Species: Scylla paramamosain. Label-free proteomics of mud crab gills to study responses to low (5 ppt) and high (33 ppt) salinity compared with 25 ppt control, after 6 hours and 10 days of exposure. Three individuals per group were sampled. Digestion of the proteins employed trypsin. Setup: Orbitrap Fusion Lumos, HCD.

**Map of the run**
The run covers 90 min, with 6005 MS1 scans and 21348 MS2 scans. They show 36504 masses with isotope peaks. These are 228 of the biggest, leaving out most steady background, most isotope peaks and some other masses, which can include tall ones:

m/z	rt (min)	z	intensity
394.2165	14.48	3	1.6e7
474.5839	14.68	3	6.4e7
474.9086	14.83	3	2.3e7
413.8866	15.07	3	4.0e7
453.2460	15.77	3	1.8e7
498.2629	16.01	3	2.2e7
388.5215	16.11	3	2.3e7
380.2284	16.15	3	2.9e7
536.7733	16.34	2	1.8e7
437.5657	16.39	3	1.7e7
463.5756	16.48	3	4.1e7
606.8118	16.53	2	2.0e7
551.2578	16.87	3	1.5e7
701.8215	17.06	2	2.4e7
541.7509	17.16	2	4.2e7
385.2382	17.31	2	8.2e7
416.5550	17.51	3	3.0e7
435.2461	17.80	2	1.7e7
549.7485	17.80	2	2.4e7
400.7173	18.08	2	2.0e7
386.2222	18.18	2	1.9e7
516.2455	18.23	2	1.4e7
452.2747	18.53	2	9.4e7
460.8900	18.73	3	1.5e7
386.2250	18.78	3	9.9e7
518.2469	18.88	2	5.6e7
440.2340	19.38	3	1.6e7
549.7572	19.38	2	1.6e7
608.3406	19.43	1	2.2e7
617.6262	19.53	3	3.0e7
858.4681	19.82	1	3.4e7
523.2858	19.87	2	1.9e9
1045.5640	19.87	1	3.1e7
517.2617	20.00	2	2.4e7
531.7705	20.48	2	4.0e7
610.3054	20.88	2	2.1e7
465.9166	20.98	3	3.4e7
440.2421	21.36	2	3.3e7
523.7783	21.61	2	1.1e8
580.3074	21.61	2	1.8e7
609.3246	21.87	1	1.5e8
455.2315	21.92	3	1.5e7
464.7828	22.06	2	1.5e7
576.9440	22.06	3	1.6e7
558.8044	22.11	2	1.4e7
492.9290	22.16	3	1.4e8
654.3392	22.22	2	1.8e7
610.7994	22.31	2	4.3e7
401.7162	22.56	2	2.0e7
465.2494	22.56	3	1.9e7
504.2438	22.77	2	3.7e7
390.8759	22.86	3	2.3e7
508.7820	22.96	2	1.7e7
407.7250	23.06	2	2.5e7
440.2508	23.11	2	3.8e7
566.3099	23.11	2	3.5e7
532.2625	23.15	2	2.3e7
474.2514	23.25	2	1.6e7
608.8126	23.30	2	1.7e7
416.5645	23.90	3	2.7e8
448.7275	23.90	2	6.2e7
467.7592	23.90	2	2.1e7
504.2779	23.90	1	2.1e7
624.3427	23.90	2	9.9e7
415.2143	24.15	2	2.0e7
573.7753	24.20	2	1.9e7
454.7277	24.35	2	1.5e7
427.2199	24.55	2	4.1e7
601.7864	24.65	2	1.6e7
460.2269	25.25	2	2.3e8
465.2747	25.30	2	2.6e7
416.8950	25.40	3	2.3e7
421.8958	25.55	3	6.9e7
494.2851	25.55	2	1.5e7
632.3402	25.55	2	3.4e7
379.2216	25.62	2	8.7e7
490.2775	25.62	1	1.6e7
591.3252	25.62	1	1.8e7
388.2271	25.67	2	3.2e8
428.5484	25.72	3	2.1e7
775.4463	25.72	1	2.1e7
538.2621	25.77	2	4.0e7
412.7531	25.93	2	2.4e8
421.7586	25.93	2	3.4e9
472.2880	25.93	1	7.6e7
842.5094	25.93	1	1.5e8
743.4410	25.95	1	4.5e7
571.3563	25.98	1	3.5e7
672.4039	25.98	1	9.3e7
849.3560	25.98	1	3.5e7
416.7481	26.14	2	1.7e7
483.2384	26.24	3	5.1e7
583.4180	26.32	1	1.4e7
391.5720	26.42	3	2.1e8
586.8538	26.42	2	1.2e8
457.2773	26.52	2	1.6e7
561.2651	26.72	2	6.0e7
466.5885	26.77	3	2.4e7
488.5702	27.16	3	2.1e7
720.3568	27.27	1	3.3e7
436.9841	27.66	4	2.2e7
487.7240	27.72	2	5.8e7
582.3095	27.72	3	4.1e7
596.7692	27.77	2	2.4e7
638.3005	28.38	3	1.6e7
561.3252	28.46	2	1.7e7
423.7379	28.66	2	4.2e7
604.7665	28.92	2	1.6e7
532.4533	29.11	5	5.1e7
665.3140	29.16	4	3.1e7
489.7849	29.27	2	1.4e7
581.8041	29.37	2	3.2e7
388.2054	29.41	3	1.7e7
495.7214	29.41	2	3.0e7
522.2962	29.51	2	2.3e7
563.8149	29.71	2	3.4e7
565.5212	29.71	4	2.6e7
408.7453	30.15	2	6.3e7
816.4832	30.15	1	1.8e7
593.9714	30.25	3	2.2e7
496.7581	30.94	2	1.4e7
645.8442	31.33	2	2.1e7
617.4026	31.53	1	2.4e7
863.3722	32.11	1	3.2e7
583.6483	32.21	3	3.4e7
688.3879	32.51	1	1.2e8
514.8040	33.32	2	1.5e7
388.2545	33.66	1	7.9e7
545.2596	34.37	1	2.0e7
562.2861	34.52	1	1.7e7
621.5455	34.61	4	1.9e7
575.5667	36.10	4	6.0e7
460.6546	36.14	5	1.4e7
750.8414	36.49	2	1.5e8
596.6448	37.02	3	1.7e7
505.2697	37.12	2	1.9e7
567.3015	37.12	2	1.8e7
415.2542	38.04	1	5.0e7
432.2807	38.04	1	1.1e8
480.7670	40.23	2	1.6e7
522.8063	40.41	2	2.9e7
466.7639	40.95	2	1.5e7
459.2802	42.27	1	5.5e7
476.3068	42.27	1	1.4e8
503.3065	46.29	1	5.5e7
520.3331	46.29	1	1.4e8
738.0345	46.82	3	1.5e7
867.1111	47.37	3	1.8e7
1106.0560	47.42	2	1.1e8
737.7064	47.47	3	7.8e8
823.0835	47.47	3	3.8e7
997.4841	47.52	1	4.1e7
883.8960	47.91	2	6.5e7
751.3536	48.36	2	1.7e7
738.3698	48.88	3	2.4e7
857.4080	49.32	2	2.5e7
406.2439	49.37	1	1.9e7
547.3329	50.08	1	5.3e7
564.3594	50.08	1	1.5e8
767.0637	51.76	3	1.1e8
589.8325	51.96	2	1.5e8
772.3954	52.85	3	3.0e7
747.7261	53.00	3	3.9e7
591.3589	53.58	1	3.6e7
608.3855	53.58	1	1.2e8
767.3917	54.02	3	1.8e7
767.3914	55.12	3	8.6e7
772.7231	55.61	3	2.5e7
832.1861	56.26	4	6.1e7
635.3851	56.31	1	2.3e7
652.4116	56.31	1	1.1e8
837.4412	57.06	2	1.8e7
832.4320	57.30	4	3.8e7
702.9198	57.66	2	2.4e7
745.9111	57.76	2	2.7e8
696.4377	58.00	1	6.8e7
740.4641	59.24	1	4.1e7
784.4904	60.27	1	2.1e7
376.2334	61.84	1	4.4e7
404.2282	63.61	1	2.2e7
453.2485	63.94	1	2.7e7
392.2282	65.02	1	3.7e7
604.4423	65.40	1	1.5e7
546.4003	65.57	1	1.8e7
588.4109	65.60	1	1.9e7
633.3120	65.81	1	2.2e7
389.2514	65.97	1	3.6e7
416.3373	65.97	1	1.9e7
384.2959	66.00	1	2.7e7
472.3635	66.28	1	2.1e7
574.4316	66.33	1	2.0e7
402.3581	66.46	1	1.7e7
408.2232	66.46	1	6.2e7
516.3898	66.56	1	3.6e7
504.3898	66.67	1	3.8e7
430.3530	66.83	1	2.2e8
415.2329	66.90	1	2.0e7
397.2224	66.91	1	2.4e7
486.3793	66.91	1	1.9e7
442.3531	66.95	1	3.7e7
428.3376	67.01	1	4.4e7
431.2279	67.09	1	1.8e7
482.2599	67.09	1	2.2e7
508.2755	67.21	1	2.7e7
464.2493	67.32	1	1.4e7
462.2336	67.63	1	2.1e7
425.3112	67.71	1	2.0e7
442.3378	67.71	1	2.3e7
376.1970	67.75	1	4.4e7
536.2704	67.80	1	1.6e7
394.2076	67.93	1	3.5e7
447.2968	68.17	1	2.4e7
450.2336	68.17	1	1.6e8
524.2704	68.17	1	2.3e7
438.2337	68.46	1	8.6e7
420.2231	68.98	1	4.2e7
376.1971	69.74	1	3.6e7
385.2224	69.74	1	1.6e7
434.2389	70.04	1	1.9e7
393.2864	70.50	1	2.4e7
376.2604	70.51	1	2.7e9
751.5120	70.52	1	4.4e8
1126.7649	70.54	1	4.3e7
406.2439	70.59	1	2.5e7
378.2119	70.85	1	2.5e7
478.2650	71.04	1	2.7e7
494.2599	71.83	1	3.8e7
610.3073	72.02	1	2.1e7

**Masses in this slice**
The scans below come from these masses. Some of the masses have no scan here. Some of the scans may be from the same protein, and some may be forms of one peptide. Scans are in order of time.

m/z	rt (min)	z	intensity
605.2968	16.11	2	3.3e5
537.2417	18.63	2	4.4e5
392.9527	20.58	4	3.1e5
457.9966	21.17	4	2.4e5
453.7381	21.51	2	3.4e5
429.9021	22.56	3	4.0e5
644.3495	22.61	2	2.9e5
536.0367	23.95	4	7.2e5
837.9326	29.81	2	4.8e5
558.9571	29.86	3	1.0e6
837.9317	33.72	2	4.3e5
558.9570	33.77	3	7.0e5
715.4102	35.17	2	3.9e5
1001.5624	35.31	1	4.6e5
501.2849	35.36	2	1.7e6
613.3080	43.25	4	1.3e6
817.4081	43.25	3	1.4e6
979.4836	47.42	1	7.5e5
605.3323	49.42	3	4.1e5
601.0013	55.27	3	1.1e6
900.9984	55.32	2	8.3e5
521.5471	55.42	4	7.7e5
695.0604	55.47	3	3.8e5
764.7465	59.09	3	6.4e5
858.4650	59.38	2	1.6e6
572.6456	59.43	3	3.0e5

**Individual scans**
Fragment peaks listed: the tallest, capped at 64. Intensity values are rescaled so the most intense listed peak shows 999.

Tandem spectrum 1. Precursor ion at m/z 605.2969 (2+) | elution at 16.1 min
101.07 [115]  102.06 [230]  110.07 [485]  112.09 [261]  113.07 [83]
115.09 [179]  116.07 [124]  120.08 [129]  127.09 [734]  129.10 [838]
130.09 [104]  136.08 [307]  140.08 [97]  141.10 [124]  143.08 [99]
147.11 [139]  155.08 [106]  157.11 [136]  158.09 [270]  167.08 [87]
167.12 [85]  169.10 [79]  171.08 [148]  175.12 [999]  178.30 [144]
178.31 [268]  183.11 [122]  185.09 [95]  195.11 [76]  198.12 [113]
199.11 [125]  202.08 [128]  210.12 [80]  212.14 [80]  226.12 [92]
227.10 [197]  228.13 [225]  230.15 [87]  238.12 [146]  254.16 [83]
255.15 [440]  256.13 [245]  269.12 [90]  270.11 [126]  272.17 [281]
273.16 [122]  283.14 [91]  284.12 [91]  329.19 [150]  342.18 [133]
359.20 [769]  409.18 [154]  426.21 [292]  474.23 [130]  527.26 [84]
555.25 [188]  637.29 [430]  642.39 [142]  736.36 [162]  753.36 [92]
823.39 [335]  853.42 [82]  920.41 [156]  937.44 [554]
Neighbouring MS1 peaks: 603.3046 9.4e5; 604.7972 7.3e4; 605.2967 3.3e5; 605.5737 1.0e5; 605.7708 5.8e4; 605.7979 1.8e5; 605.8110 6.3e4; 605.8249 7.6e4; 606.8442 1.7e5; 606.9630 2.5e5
Peak assignments: {"imm(R-NH3)": 112.09, "imm(Y)": 136.08, "y1-H2O": 157.11, "y1-NH3": 158.09, "y1": 175.12, "y2-H2O": 254.16, "b2-H2O": 255.15, "b2-NH3": 256.13, "y2": 272.17, "b2": 273.16, "y3-NH3": 342.18, "y3": 359.20, "b4": 474.23, "y5": 637.29, "b6": 736.36, "y7": 823.39, "b8-H2O": 920.41, "y8": 937.44}
Proposed sequence: TK(carb)NSVYDSPR (55%) / (carb)-TKNSVYDSPR (35%)
From: Hypoxia up-regulated protein 1 (O3P69_019419, A0AAW0SVQ2)

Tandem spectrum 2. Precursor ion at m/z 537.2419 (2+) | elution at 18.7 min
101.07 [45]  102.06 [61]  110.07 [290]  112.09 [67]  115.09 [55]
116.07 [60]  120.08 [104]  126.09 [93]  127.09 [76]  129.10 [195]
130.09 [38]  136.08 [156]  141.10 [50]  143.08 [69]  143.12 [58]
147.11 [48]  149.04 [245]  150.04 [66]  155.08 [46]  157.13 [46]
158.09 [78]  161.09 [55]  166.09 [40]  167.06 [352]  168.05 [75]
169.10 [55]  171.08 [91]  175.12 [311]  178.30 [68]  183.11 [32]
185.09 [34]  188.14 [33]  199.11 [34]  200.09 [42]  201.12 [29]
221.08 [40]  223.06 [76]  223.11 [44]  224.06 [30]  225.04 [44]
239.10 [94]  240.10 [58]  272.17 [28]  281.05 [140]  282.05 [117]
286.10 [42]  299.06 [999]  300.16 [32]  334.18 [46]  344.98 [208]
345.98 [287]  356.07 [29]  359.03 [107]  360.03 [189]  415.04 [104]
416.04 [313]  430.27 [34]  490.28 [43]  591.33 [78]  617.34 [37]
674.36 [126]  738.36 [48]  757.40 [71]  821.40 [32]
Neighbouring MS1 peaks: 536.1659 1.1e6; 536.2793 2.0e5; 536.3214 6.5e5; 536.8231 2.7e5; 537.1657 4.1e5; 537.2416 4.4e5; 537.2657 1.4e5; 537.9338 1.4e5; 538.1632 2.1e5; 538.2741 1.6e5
Peak assignments: {"imm(R-NH3)": 112.09, "imm(F)": 120.08, "a2": 161.09, "y1": 166.09, "b2-H2O": 171.08, "y3": 334.18, "y4": 490.28, "y5": 591.33, "y6-CH4SO": 674.36, "y6": 738.36, "y7-CH4SO": 821.40}
Proposed sequence: TSM(ox)M(ox)TRPAF (90%)
From: Fibrinogen C-terminal domain-containing protein (O3P69_015598, A0AAW0SB94)

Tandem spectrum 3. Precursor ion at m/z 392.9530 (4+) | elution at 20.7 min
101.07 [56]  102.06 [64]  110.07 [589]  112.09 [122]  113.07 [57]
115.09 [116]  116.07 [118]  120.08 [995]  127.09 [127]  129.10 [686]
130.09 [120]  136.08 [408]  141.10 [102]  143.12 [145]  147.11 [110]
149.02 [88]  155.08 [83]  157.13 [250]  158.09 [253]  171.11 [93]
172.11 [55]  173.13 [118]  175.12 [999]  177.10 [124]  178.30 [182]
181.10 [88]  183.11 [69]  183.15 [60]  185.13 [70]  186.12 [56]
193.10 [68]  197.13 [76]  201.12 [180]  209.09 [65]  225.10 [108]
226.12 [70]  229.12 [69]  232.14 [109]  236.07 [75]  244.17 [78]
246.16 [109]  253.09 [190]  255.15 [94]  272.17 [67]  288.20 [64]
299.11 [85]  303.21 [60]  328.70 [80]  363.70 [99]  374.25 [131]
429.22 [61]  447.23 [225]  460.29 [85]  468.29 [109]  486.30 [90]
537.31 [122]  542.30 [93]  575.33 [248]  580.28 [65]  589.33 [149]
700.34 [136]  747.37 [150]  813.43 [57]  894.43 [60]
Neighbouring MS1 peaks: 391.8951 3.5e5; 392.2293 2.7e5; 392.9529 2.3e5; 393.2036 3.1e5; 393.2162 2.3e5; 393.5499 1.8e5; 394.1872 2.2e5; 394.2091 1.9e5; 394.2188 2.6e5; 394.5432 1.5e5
Peak assignments: {"imm(H)": 110.07, "imm(R-NH3)": 112.09, "imm(F)": 120.08, "imm(Y)": 136.08, "y1-NH3": 158.09, "y1": 175.12, "a2": 201.12, "DH-CO internal": 225.10, "b2": 229.12, "DH internal": 253.09, "y2": 303.21, "y3": 374.25, "y4": 537.31, "y5": 700.34, "y6": 813.43}
Proposed sequence: LDHKFDLM(diox)YAKR (90%)
From: Tubulin alpha chain (O3P69_017423, A0AAW0TYU5)

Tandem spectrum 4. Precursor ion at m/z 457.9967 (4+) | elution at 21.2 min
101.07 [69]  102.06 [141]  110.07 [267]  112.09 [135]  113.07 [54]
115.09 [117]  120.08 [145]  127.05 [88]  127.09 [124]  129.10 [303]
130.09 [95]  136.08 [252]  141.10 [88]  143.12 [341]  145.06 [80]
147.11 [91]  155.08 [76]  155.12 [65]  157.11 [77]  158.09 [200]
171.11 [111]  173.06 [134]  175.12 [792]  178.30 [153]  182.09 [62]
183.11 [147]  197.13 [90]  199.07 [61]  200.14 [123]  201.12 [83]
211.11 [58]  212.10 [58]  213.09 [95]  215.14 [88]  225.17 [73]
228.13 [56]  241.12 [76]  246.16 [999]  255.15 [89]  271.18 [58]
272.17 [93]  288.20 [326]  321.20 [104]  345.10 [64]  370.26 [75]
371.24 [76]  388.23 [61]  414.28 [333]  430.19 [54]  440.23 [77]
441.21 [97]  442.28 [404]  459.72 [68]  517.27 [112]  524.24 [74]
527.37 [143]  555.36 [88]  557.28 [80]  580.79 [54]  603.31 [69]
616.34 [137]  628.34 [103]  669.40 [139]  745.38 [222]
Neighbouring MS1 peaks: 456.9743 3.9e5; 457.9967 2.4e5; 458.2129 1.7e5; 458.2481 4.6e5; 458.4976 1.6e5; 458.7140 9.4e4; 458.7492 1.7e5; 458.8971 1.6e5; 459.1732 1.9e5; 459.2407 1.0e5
Peak assignments: {"imm(E)": 102.06, "imm(R-NH3)": 112.09, "b2-NH3 2+": 127.09, "y1-H2O": 157.11, "y1-NH3": 158.09, "y1": 175.12, "b3": 371.24, "a4": 414.28, "b4": 442.28, "y7 2+": 459.72, "y8 2+": 524.24, "a5": 527.37, "b5": 555.36, "y4-NH3": 557.28, "y9 2+": 580.79, "b11 2+": 628.34, "b6": 669.40}
Proposed sequence: RLTAINLENTEENRR (99%)
From: Fructose-bisphosphate aldolase (O3P69_001657, A0AAW0UYP4)

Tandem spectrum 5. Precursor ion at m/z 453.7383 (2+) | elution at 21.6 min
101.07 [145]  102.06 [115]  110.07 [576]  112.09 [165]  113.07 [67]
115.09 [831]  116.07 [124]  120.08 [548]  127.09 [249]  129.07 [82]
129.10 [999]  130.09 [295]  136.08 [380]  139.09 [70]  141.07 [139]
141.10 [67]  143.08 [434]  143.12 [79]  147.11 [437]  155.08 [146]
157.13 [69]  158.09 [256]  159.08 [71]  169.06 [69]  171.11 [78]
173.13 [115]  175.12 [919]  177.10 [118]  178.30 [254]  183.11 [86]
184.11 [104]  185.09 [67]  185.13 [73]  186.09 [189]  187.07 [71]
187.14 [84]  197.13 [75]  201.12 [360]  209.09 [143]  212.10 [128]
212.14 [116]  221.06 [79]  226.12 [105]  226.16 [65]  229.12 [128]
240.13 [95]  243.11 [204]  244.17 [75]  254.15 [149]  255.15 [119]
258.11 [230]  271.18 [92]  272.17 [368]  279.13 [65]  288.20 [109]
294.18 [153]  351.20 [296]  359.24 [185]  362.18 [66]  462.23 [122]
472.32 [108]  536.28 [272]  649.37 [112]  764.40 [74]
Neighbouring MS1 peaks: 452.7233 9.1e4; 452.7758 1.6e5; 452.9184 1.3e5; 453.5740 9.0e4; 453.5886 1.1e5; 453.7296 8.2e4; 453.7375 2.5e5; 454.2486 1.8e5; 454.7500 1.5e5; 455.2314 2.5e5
Peak assignments: {"imm(Q)": 101.07, "a2": 115.09, "imm(F)": 120.08, "y1-H2O": 129.10, "y1-NH3": 130.09, "b2": 143.08, "y1": 147.11, "y4 2+": 240.13, "GQG internal": 243.11, "b3": 258.11, "y2": 294.18, "y3": 351.20, "y4-NH3": 462.23, "y5": 536.28, "y6": 649.37, "y7": 764.40}
Proposed sequence: AADLGQGFK (99%)
From: Hypoxia up-regulated protein 1 (O3P69_019419, A0AAW0SVQ2)

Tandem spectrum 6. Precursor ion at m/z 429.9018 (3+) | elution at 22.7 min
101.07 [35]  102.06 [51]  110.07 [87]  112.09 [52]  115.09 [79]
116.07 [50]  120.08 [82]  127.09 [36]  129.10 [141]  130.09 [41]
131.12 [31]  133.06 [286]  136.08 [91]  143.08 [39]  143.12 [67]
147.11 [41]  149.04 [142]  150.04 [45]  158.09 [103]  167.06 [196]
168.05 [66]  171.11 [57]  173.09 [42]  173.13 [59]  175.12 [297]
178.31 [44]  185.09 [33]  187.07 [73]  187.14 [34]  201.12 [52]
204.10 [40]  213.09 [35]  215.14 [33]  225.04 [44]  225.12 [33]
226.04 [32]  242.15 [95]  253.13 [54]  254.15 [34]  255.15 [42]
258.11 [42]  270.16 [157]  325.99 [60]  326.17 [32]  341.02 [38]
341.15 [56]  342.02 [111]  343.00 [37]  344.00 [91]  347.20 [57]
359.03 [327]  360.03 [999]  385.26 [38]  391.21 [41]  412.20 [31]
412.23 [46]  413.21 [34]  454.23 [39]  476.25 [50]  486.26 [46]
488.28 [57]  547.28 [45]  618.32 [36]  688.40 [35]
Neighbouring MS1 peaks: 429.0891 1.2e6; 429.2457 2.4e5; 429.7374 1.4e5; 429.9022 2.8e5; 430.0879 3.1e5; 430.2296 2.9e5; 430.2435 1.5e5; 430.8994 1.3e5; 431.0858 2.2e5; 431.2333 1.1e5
Peak assignments: {"imm(E)": 102.06, "imm(R-NH3)": 112.09, "y1-NH3": 158.09, "y1": 175.12, "y3": 347.20, "y4": 476.25, "b4": 486.26, "y5": 547.28, "y6": 618.32}
Proposed sequence: KLEDIAAAETAR (90%)
From: Hypoxia up-regulated protein 1 (O3P69_019419, A0AAW0SVQ2)

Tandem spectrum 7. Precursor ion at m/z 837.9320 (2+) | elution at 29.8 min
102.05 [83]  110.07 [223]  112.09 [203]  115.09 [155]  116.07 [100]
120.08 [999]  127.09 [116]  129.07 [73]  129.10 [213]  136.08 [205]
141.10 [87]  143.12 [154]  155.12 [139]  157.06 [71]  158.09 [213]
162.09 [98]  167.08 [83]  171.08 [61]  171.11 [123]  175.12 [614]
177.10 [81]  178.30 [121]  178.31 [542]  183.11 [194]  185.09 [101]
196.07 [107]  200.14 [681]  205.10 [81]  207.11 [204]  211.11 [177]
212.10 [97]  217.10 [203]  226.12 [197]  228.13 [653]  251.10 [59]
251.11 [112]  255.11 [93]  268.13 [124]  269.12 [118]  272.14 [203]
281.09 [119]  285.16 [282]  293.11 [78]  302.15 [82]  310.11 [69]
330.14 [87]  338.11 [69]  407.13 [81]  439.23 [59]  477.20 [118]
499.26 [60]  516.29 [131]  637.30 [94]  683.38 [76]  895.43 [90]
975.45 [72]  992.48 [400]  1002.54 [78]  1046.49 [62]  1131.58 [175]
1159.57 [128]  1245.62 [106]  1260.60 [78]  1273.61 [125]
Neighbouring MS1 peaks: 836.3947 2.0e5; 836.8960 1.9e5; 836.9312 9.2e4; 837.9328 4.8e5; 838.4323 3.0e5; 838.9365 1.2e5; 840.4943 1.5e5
Peak assignments: {"imm(E)": 102.05, "imm(R-NH3)": 112.09, "imm(Y)": 136.08, "LG-CO internal": 143.12, "y1-NH3": 158.09, "PS-H2O internal": 167.08, "LG internal": 171.11, "y1": 175.12, "PS internal": 185.09, "a2": 200.14, "b2-NH3": 211.11, "b2": 228.13, "SY internal": 251.10, "b3-NH3": 268.13, "y2-NH3": 272.14, "b3": 285.16, "YE internal": 293.11, "PSYE internal": 477.20, "y4-NH3": 499.26, "y4": 516.29, "b6": 683.38, "y7": 895.43, "y8-NH3": 975.45, "y8": 992.48, "a10": 1131.58, "b10": 1159.57, "a11": 1245.62, "y10-NH3": 1260.60, "b11": 1273.61}
Proposed sequence: NLGIERPSYENLNR (99%)
From: a variant or close relative of Tubulin alpha chain (O3P69_017423, A0AAW0TYU5)

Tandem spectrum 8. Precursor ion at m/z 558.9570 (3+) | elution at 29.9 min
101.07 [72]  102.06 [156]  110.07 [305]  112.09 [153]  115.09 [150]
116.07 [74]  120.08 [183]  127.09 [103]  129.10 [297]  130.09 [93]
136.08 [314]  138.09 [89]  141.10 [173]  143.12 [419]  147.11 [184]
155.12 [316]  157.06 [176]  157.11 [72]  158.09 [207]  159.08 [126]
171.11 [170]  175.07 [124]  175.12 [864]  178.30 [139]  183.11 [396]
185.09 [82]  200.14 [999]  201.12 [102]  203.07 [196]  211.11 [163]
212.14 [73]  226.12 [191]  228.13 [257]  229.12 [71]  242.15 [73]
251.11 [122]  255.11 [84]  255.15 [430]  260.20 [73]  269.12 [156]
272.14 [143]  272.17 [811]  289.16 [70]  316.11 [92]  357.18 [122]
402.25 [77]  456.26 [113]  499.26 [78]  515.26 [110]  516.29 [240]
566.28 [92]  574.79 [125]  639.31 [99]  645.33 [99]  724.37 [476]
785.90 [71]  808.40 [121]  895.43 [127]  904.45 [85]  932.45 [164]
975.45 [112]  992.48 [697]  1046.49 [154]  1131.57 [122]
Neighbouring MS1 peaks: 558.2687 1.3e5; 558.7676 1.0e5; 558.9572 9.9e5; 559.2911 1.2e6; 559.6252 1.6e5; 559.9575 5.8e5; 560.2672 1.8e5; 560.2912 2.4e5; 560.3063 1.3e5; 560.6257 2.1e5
Same neutral mass as scan 7, in a different charge state and at about the same time. Recurring here: that scan's b2, y1, y4, y7 and y8.
Peak assignments: {"imm(E)": 102.06, "imm(R-NH3)": 112.09, "imm(Y)": 136.08, "LG-CO internal": 143.12, "y1-H2O": 157.11, "y1-NH3": 158.09, "LG internal": 171.11, "y1": 175.12, "PS internal": 185.09, "a2": 200.14, "b2-NH3": 211.11, "b2": 228.13, "y2-NH3": 272.14, "y2": 289.16, "ENL internal": 357.18, "y3": 402.25, "GIER internal": 456.26, "y4-NH3": 499.26, "y4": 516.29, "y9-NH3 2+": 566.28, "y9 2+": 574.79, "y10 2+": 639.31, "y5": 645.33, "y12 2+": 724.37, "y6": 808.40, "y7": 895.43, "y8-NH3": 975.45, "y8": 992.48}
Proposed sequence: NLGIERPSYENLNR (99%)
From: a variant or close relative of Tubulin alpha chain (O3P69_017423, A0AAW0TYU5)

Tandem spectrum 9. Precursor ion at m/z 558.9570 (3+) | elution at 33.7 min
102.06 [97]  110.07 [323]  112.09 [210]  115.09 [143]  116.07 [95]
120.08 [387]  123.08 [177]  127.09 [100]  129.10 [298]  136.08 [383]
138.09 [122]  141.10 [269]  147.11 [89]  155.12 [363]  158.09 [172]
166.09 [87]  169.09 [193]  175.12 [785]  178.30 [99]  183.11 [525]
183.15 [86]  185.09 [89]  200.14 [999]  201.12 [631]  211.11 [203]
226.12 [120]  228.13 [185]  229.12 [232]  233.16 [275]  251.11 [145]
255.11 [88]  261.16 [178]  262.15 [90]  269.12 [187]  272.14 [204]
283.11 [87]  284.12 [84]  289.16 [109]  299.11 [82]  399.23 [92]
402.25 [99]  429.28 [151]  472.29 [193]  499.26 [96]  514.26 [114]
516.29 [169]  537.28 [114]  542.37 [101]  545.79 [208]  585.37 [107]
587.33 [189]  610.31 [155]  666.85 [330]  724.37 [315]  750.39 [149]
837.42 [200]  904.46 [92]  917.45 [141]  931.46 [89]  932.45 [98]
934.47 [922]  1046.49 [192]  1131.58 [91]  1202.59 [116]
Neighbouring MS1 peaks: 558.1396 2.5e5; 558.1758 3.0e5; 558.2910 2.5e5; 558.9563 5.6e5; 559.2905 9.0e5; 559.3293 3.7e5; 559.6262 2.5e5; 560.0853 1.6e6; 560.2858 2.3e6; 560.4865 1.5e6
Peak assignments: {"imm(E)": 102.06, "imm(R-NH3)": 112.09, "imm(Y)": 136.08, "y1-NH3": 158.09, "y1": 175.12, "PS internal": 185.09, "a2": 200.14, "LD-CO internal": 201.12, "b2-NH3": 211.11, "b2": 228.13, "LD internal": 229.12, "y2-NH3": 272.14, "y2": 289.16, "IER internal": 399.23, "y3": 402.25, "y4-NH3": 499.26, "DIER internal": 514.26, "y4": 516.29, "y9-NH3 2+": 537.28, "y9 2+": 545.79, "y5": 587.33, "y10 2+": 610.31, "y11 2+": 666.85, "y12 2+": 724.37, "y6": 750.39, "y7": 837.42, "y8-NH3": 917.45, "y8": 934.47, "y10-NH3": 1202.59}
Proposed sequence: NLDIERPSYANLNR (99%)
From: a variant or close relative of Tubulin alpha chain (O3P69_017423, A0AAW0TYU5)

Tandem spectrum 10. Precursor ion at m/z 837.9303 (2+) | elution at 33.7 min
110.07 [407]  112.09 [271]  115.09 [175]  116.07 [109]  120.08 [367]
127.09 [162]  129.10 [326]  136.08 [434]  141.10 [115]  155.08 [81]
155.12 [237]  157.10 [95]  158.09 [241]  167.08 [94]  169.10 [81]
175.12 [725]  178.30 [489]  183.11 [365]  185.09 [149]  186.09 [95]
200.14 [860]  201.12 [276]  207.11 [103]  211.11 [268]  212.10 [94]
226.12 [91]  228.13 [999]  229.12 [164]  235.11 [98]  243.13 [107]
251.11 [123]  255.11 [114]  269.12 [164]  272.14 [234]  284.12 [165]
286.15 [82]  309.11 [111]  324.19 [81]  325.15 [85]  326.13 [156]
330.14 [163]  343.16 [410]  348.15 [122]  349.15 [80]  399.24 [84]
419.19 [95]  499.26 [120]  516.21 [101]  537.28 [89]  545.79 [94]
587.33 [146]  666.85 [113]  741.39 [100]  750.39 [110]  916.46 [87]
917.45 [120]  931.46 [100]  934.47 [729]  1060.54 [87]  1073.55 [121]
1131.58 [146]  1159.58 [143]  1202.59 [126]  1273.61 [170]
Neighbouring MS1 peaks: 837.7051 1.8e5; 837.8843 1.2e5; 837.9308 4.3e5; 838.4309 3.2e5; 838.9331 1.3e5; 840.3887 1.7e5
The same neutral mass as scan 9, at another charge and at about the same time. The peaks in common include scan 9's b2, y1, y5, y6, y8, y9 2+ and y11 2+.
Peak assignments: {"imm(R-NH3)": 112.09, "imm(Y)": 136.08, "PS-CO internal": 157.10, "y1-NH3": 158.09, "PS-H2O internal": 167.08, "y1": 175.12, "PS internal": 185.09, "AN internal": 186.09, "a2": 200.14, "LD-CO internal": 201.12, "YA-CO internal": 207.11, "b2-NH3": 211.11, "b2": 228.13, "LD internal": 229.12, "YA internal": 235.11, "IE internal": 243.13, "y2-NH3": 272.14, "ER internal": 286.15, "b3-H2O": 325.15, "b3-NH3": 326.13, "PSY-H2O internal": 330.14, "b3": 343.16, "PSY internal": 348.15, "YAN internal": 349.15, "IER internal": 399.24, "PSYA internal": 419.19, "y4-NH3": 499.26, "y9-NH3 2+": 537.28, "y9 2+": 545.79, "y5": 587.33, "y11 2+": 666.85, "b6": 741.39, "y6": 750.39, "y8-H2O": 916.46, "y8-NH3": 917.45, "y8": 934.47, "y9-NH3": 1073.55, "a10": 1131.58, "b10": 1159.58, "y10-NH3": 1202.59, "b11": 1273.61}
Proposed sequence: NLDIERPSYANLNR (99%)
From: a variant or close relative of Tubulin alpha chain (O3P69_017423, A0AAW0TYU5)

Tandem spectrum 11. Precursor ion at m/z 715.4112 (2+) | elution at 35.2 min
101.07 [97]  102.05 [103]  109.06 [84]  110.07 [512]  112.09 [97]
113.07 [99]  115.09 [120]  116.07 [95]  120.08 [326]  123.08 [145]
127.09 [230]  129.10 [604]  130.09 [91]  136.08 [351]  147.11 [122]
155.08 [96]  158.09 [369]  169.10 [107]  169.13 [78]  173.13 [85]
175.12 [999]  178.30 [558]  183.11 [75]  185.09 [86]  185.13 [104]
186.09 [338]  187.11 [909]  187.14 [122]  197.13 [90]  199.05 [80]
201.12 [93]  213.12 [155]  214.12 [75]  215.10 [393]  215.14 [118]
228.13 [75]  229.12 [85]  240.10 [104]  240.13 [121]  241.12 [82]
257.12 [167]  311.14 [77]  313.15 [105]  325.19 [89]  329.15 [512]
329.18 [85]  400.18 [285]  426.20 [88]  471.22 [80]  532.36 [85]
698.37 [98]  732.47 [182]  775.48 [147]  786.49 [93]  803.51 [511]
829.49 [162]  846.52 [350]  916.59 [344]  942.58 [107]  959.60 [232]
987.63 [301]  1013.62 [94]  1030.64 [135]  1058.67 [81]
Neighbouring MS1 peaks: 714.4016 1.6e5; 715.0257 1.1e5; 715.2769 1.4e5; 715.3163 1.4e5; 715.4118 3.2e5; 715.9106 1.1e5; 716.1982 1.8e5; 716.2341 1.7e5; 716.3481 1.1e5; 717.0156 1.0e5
Peak assignments: {"imm(R-NH3)": 112.09, "y1-NH3": 158.09, "y1": 175.12, "a2": 187.11, "b2": 215.10, "NAA internal": 257.12, "b3-H2O": 311.14, "b3": 329.15, "b4": 400.18, "b5": 471.22, "y6": 775.48, "y7-NH3": 829.49, "y7": 846.52, "y8-NH3": 942.58, "y8": 959.60, "y9-NH3": 1013.62, "y9": 1030.64}
Proposed sequence: DVNAAIASIK(carb)TKR (25%) / DVNAAIASIKTK(carb)R (25%) / another sequence or form (50%)
From: Tubulin alpha chain (O3P69_017423, A0AAW0TYU5), if the peptide is right

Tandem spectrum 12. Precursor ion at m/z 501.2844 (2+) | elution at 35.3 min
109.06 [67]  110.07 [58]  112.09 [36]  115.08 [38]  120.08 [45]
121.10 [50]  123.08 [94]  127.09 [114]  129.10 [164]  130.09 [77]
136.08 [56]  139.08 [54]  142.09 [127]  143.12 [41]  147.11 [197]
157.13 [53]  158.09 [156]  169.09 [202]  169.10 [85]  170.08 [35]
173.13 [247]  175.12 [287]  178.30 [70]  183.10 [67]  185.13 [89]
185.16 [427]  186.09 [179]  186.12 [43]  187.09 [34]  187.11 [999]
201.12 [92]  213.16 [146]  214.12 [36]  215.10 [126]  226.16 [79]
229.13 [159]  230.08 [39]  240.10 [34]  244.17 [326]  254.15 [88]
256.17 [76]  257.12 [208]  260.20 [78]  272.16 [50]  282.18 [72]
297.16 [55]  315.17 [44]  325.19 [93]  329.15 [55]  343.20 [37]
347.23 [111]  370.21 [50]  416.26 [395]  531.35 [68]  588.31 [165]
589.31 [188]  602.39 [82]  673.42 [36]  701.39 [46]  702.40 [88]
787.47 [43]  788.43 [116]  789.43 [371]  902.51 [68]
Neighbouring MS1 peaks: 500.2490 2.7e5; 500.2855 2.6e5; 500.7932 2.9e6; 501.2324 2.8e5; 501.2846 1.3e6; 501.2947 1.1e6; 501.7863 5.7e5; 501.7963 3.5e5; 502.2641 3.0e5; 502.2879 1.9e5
Peak assignments: {"y1-H2O": 129.10, "y1-NH3": 130.09, "y1": 147.11, "a2": 187.11, "b2": 215.10, "IAS-H2O internal": 254.15, "AAI internal": 256.17, "NAA internal": 257.12, "y2": 260.20, "IAS internal": 272.16, "b3": 329.15, "AIAS internal": 343.20, "y3": 347.23, "NAAI internal": 370.21, "y5": 531.35, "y6": 602.39, "y7": 673.42, "y8": 787.47}
Proposed sequence: DVNAAIASIK (99%)
From: Tubulin alpha chain (O3P69_017423, A0AAW0TYU5)
Probable co-eluting peptide: VLSIGDGIAR, charge 2, m/z 500.79; its peaks: y1 175.12, b2 213.16, y4 416.26, y6 588.31, y7 701.39, y8 788.43

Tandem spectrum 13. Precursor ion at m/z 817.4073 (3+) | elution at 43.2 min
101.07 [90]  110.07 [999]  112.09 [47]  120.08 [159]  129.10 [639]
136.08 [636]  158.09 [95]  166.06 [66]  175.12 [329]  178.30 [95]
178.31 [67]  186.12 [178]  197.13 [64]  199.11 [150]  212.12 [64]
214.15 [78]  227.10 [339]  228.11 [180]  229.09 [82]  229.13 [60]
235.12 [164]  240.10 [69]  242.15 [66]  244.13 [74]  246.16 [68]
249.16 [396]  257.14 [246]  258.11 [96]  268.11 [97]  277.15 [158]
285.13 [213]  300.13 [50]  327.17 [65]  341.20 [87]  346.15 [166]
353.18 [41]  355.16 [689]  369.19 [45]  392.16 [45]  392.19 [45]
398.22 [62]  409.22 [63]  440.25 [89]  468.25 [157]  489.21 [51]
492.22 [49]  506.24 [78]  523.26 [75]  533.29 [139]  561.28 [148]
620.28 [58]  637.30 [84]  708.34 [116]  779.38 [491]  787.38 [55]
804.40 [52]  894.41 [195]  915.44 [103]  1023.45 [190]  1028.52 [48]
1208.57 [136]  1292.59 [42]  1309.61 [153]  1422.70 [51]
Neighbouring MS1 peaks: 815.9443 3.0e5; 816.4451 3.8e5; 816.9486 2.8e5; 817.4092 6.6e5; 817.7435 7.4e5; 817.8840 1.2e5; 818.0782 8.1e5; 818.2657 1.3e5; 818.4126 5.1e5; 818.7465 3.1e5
Peak assignments: {"imm(Q)": 101.07, "imm(H)": 110.07, "imm(R-NH3)": 112.09, "imm(F)": 120.08, "imm(Y)": 136.08, "y1-NH3": 158.09, "y1": 175.12, "GK internal": 186.12, "PE-CO internal": 199.11, "QL-CO internal": 214.15, "PE internal": 227.10, "NN internal": 229.09, "y2-NH3": 229.13, "HP internal": 235.12, "EQ-H2O internal": 240.10, "QL internal": 242.15, "y2": 246.16, "a2": 249.16, "FH-CO internal": 257.14, "EQ internal": 258.11, "b2": 277.15, "FH internal": 285.13, "ANN internal": 300.13, "PEQ internal": 355.16, "NNY internal": 392.16, "y3-NH3": 392.19, "LFH internal": 398.22, "y3": 409.22, "PEQL internal": 468.25, "HPEQ internal": 492.22, "y4-NH3": 506.24, "y4": 523.26, "a4": 533.29, "b4": 561.28, "y5-NH3": 620.28, "y5": 637.30, "y6": 708.34, "y7": 779.38, "b6": 787.38, "y8": 894.41, "b7": 915.44, "y9": 1023.45, "b8": 1028.52, "y11": 1208.57, "y12-NH3": 1292.59, "y12": 1309.61, "y13": 1422.70}
Proposed sequence: YLFHPEQLITGKEDAANNYAR (99%)
From: Tubulin alpha chain (O3P69_017423, A0AAW0TYU5)

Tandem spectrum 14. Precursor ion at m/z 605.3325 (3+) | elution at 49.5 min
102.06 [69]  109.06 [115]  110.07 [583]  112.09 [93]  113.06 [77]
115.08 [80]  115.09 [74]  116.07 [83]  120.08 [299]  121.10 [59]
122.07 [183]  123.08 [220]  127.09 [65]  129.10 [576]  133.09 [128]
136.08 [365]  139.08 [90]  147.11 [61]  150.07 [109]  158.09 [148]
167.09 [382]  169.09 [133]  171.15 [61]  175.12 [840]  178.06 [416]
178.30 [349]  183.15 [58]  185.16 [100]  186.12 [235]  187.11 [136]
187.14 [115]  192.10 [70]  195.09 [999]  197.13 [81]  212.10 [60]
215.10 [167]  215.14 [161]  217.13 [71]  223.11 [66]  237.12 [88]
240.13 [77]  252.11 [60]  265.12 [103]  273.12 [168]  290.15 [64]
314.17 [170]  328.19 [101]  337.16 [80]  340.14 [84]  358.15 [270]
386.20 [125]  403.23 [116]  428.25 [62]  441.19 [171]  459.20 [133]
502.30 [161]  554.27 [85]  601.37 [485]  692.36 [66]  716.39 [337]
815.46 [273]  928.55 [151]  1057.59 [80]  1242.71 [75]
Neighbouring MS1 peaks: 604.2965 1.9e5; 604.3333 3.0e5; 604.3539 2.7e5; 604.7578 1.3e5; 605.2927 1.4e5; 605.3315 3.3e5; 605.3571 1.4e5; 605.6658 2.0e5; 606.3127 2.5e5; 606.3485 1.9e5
Peak assignments: {"imm(E)": 102.06, "imm(H)": 110.07, "imm(R-NH3)": 112.09, "imm(Y)": 136.08, "y1-NH3": 158.09, "a2": 167.09, "y1": 175.12, "GK internal": 186.12, "VD-CO internal": 187.11, "TI-CO internal": 187.14, "b2": 195.09, "TI-H2O internal": 197.13, "VD internal": 215.10, "TI internal": 215.14, "YT-CO internal": 237.12, "YT internal": 265.12, "y2-NH3": 273.12, "y2": 290.15, "VDV internal": 314.17, "IVD internal": 328.19, "b3-H2O": 340.14, "b3": 358.15, "y3-NH3": 386.20, "y3": 403.23, "IGKE internal": 428.25, "b4-H2O": 441.19, "b4": 459.20, "y4": 502.30, "b5-H2O": 554.27, "y5": 601.37, "y6": 716.39, "y7": 815.46, "y8": 928.55, "y9": 1057.59, "y11": 1242.71}
Proposed sequence: GHYTIGKEIVDVVLDR (99%)
From: a variant or close relative of Tubulin alpha chain (O3P69_017423, A0AAW0TYU5)

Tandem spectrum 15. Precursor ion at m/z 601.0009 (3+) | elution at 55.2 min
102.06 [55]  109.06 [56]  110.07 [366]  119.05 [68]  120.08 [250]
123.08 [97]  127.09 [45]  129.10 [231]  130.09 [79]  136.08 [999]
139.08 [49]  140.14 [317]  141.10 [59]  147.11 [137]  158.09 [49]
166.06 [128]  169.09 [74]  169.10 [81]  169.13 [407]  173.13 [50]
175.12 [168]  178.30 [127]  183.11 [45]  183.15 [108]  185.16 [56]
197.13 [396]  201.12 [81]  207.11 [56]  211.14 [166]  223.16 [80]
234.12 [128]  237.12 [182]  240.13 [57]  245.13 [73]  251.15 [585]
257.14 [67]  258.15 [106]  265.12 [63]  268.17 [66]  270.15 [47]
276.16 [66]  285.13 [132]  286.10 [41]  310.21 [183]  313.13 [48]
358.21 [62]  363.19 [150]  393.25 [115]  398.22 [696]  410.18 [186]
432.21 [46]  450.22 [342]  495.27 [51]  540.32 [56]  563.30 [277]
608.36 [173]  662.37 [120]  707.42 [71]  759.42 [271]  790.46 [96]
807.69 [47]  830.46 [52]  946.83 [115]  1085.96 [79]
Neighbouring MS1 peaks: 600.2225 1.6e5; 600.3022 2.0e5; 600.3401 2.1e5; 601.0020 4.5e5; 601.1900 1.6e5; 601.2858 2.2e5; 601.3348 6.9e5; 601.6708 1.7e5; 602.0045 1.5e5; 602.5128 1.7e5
Peak assignments: {"imm(E)": 102.06, "imm(H)": 110.07, "imm(F)": 120.08, "y1-H2O": 129.10, "y1-NH3": 130.09, "imm(Y)": 136.08, "AP-CO internal": 141.10, "y1": 147.11, "AP internal": 169.10, "PV-CO internal": 169.13, "VT-CO internal": 173.13, "VT-H2O internal": 183.11, "PL-CO internal": 183.15, "PV internal": 197.13, "VT internal": 201.12, "PL internal": 211.14, "a2": 223.16, "TY-CO internal": 237.12, "FP internal": 245.13, "b2": 251.15, "HF-CO internal": 257.14, "y2-H2O": 258.15, "TY internal": 265.12, "APV internal": 268.17, "y2": 276.16, "HF internal": 285.13, "PLV internal": 310.21, "FPL internal": 358.21, "y3": 363.19, "b3": 398.22, "y4-H2O": 432.21, "y4": 450.22, "b4": 495.27, "y5": 563.30, "b5": 608.36, "y6": 662.37, "b6": 707.42, "y7": 759.42, "b7-H2O": 790.46, "y8": 830.46}
Proposed sequence: IHFPLVTYAPVISSEK (99%)
From: a variant or close relative of Tubulin alpha chain (O3P69_017423, A0AAW0TYU5)

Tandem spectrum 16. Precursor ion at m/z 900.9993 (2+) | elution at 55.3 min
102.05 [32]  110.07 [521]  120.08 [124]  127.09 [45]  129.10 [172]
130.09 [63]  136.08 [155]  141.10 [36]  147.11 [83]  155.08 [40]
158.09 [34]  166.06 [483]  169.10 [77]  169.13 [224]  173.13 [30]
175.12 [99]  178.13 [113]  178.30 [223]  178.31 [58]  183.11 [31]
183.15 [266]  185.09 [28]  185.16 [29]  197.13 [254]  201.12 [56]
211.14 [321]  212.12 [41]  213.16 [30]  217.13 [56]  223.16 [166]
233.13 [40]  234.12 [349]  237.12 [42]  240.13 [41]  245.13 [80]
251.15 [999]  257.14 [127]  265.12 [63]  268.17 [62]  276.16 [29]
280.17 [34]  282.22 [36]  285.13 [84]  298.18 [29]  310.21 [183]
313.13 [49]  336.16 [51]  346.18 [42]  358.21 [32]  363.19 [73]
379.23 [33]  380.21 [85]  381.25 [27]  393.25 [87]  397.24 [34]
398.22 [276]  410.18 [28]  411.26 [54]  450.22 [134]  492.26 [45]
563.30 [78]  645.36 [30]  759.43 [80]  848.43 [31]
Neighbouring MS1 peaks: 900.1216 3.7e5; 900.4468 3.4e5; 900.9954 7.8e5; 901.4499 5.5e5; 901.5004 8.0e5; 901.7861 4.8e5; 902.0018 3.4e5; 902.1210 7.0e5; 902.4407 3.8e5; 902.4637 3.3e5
The same neutral mass as scan 15, in a different charge state and at about the same time. Recurring here: that scan's b2, b3, y1, y2, y3, y4, y5 and y7.
Peak assignments: {"imm(E)": 102.05, "imm(H)": 110.07, "imm(F)": 120.08, "y1-H2O": 129.10, "y1-NH3": 130.09, "imm(Y)": 136.08, "y1": 147.11, "a2": 223.16, "b2": 251.15, "APV internal": 268.17, "y2": 276.16, "PLV internal": 310.21, "TYA internal": 336.16, "FPL internal": 358.21, "y3": 363.19, "b3-H2O": 380.21, "APVI internal": 381.25, "PVIS internal": 397.24, "b3": 398.22, "PLVT internal": 411.26, "y4": 450.22, "y5": 563.30, "y12-NH3 2+": 645.36, "y7": 759.43}
Proposed sequence: IHFPLVTYAPVISSEK (99%)
From: a variant or close relative of Tubulin alpha chain (O3P69_017423, A0AAW0TYU5)

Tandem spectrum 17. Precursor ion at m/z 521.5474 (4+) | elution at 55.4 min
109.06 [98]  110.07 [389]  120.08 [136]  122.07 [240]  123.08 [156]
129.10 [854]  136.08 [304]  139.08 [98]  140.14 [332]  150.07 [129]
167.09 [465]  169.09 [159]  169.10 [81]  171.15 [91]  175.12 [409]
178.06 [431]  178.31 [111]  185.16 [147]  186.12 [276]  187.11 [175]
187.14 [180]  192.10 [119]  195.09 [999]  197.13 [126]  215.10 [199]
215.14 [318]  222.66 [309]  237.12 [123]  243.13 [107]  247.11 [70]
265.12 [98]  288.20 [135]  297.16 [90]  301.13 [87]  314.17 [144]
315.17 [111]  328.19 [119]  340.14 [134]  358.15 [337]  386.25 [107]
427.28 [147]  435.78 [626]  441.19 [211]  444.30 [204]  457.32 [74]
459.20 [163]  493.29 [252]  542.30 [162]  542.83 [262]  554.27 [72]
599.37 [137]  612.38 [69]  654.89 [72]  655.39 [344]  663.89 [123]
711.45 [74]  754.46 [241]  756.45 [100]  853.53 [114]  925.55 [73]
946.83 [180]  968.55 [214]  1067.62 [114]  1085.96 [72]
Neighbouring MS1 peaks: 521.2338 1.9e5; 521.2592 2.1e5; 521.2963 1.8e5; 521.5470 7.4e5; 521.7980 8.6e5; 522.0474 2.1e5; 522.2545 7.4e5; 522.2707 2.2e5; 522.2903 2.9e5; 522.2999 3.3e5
Compared with scan 14, this peptide measures about 269.18 Da heavier. Recurring here: scan 14's b2, b3, b4 and y1.
Peak assignments: {"imm(H)": 110.07, "imm(Y)": 136.08, "a2": 167.09, "y1": 175.12, "GK internal": 186.12, "VD-CO internal": 187.11, "TI-CO internal": 187.14, "b2": 195.09, "TI-H2O internal": 197.13, "VD internal": 215.10, "TI internal": 215.14, "y3 2+": 222.66, "YT-CO internal": 237.12, "EI internal": 243.13, "YT-H2O internal": 247.11, "YT internal": 265.12, "y2": 288.20, "GKE-H2O internal": 297.16, "HY internal": 301.13, "VDV internal": 314.17, "GKE internal": 315.17, "IVD internal": 328.19, "b3-H2O": 340.14, "b3": 358.15, "y6 2+": 386.25, "y3-NH3": 427.28, "y7 2+": 435.78, "b4-H2O": 441.19, "y3": 444.30, "b4": 459.20, "y8 2+": 493.29, "y4-NH3": 542.30, "y9 2+": 542.83, "b5-H2O": 554.27, "y10 2+": 599.37, "y11-H2O 2+": 654.89, "y5-NH3": 655.39, "y11 2+": 663.89, "y6-NH3": 754.46, "y13 2+": 756.45, "y7-NH3": 853.53, "y8-NH3": 968.55, "y9-NH3": 1067.62}
Proposed sequence: GHYTIGKEIVDVVLDRIR (99%)
From: a variant or close relative of Tubulin alpha chain (O3P69_017423, A0AAW0TYU5)

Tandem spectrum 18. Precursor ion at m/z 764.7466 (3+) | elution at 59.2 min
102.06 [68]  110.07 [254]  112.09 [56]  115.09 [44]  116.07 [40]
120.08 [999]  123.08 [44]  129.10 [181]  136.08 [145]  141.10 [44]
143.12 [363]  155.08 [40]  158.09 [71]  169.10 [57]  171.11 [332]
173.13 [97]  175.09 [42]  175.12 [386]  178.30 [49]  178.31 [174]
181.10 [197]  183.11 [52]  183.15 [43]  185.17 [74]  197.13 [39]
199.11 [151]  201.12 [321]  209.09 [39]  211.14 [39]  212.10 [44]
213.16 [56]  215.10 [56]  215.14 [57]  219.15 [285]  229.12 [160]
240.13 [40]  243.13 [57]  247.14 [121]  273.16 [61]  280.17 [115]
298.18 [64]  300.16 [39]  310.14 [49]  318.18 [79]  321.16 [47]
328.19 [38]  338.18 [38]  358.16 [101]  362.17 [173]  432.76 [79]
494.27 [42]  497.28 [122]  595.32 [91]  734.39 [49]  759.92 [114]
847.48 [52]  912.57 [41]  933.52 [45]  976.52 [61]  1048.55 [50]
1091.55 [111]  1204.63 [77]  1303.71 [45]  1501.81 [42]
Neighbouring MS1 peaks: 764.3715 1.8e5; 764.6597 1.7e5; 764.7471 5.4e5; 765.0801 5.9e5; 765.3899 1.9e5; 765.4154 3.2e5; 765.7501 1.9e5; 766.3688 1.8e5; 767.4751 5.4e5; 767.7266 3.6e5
Peak assignments: {"imm(E)": 102.06, "imm(R-NH3)": 112.09, "imm(F)": 120.08, "imm(Y)": 136.08, "a2": 143.12, "y1-NH3": 158.09, "b2": 171.11, "TV-CO internal": 173.13, "y1": 175.12, "PT-H2O internal": 181.10, "TV-H2O internal": 183.11, "VI-CO internal": 185.17, "PT internal": 199.11, "TV internal": 201.12, "VI internal": 213.16, "VD internal": 215.10, "LE-CO internal": 215.14, "VF-CO internal": 219.15, "DL internal": 229.12, "LE internal": 243.13, "VF internal": 247.14, "PTV-H2O internal": 280.17, "PTV internal": 298.18, "b3": 318.18, "y2-NH3": 321.16, "VDL internal": 328.19, "y2": 338.18, "DLE internal": 358.16, "FVD internal": 362.17, "y7 2+": 432.76, "y4": 494.27, "y8 2+": 497.28, "y5": 595.32, "y6-NH3": 734.39, "y13 2+": 759.92, "y7-NH3": 847.48, "y8-NH3": 976.52, "y9-NH3": 1091.55, "y10-NH3": 1204.63, "y11-NH3": 1303.71, "y13-NH3": 1501.81}
Proposed sequence: AVFVDLEPTVIDEIRTGVYR (90%)
From: a variant or close relative of Tubulin alpha chain (O3P69_017423, A0AAW0TYU5)

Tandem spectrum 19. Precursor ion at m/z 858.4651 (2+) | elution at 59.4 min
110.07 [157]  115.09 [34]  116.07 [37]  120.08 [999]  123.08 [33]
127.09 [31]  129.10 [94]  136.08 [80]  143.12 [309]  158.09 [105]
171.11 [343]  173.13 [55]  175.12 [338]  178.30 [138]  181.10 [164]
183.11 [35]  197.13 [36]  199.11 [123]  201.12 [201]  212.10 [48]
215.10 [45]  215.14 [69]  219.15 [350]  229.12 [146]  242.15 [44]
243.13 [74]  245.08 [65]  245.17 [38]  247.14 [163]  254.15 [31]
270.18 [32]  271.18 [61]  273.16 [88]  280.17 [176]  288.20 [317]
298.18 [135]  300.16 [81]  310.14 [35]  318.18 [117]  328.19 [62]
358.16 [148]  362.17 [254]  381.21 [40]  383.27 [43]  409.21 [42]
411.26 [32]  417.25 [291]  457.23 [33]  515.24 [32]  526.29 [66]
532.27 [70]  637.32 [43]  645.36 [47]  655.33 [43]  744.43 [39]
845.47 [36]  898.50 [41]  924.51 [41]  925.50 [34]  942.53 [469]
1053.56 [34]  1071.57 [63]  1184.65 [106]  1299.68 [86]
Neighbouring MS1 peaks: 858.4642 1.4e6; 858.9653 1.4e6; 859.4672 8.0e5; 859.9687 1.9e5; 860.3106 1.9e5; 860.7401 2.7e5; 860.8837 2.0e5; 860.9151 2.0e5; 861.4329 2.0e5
Relative to scan 18, the neutral mass is about 576.30 Da lighter. The peaks in common include scan 18's b2, b3 and y1.
Peak assignments: {"imm(F)": 120.08, "a2": 143.12, "y1-NH3": 158.09, "b2": 171.11, "TV-CO internal": 173.13, "y1": 175.12, "PT-H2O internal": 181.10, "TV-H2O internal": 183.11, "PT internal": 199.11, "TV internal": 201.12, "VD internal": 215.10, "LE-CO internal": 215.14, "VF-CO internal": 219.15, "DL internal": 229.12, "LE internal": 243.13, "DE internal": 245.08, "VF internal": 247.14, "y2-NH3": 271.18, "PTV-H2O internal": 280.17, "y2": 288.20, "PTV internal": 298.18, "b3": 318.18, "VDL internal": 328.19, "DLE internal": 358.16, "FVD internal": 362.17, "PTVI internal": 411.26, "b4": 417.25, "VDLE internal": 457.23, "y4-NH3": 515.24, "PTVID internal": 526.29, "b5": 532.27, "b6": 645.36, "PTVIDE internal": 655.33, "y6": 744.43, "y7": 845.47, "y8-H2O": 924.51, "y8-NH3": 925.50, "y8": 942.53, "b10-H2O": 1053.56, "b10": 1071.57, "b11": 1184.65, "b12": 1299.68}
Proposed sequence: AVFVDLEPTVIDEIR (99%)
From: a variant or close relative of Tubulin alpha chain (O3P69_017423, A0AAW0TYU5)

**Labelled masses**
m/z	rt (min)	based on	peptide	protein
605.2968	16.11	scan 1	TK(carb)NSVYDSPR (site uncertain)	Hypoxia up-regulated protein 1 (A0AAW0SVQ2)
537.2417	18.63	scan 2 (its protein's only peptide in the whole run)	TSM(ox)M(ox)TRPAF	Fibrinogen C-terminal domain-containing protein (A0AAW0SB94) (rests on one peptide)
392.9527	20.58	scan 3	LDHKFDLM(diox)YAKR	Tubulin alpha chain (A0AAW0TYU5)
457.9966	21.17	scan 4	RLTAINLENTEENRR	Fructose-bisphosphate aldolase (A0AAW0UYP4)
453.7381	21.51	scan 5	AADLGQGFK	Hypoxia up-regulated protein 1 (A0AAW0SVQ2)
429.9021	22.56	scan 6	KLEDIAAAETAR	Hypoxia up-regulated protein 1 (A0AAW0SVQ2)
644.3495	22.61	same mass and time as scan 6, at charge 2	KLEDIAAAETAR	Hypoxia up-regulated protein 1 (A0AAW0SVQ2)
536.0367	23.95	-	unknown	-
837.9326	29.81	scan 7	NLGIERPSYENLNR	a variant or close relative of Tubulin alpha chain (A0AAW0TYU5)
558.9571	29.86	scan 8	NLGIERPSYENLNR	a variant or close relative of Tubulin alpha chain (A0AAW0TYU5)
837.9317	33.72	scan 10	NLDIERPSYANLNR	a variant or close relative of Tubulin alpha chain (A0AAW0TYU5)
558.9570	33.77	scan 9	NLDIERPSYANLNR	a variant or close relative of Tubulin alpha chain (A0AAW0TYU5)
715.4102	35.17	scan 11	DVNAAIASIK(carb)TKR (only a guess)	Tubulin alpha chain (A0AAW0TYU5), if the peptide is right
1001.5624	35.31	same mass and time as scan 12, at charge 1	DVNAAIASIK	Tubulin alpha chain (A0AAW0TYU5)
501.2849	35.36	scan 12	DVNAAIASIK	Tubulin alpha chain (A0AAW0TYU5)
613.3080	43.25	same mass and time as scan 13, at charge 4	YLFHPEQLITGKEDAANNYAR	Tubulin alpha chain (A0AAW0TYU5)
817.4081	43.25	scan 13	YLFHPEQLITGKEDAANNYAR	Tubulin alpha chain (A0AAW0TYU5)
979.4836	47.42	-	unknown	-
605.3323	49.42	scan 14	GHYTIGKEIVDVVLDR	a variant or close relative of Tubulin alpha chain (A0AAW0TYU5)
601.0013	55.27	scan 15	IHFPLVTYAPVISSEK	a variant or close relative of Tubulin alpha chain (A0AAW0TYU5)
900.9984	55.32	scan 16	IHFPLVTYAPVISSEK	a variant or close relative of Tubulin alpha chain (A0AAW0TYU5)
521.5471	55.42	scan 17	GHYTIGKEIVDVVLDRIR	a variant or close relative of Tubulin alpha chain (A0AAW0TYU5)
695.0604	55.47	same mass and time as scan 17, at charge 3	GHYTIGKEIVDVVLDRIR	a variant or close relative of Tubulin alpha chain (A0AAW0TYU5)
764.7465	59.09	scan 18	AVFVDLEPTVIDEIRTGVYR	a variant or close relative of Tubulin alpha chain (A0AAW0TYU5)
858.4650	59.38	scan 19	AVFVDLEPTVIDEIR	a variant or close relative of Tubulin alpha chain (A0AAW0TYU5)
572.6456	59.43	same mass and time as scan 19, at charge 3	AVFVDLEPTVIDEIR	a variant or close relative of Tubulin alpha chain (A0AAW0TYU5)

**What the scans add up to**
- Scans 1, 5 and 6: 3 peptides of Hypoxia up-regulated protein 1 (O3P69_019419, A0AAW0SVQ2). These scans cover residues 265-274, 392-400 and 647-658 of its 1038 residues.
- Scans 3, 7, 8, 9, 10, 12, 13, 14, 15, 16, 17, 18 and 19: 10 peptides of Tubulin alpha chain (O3P69_017423, A0AAW0TYU5) or of its close relatives. Scan 11 may belong here too.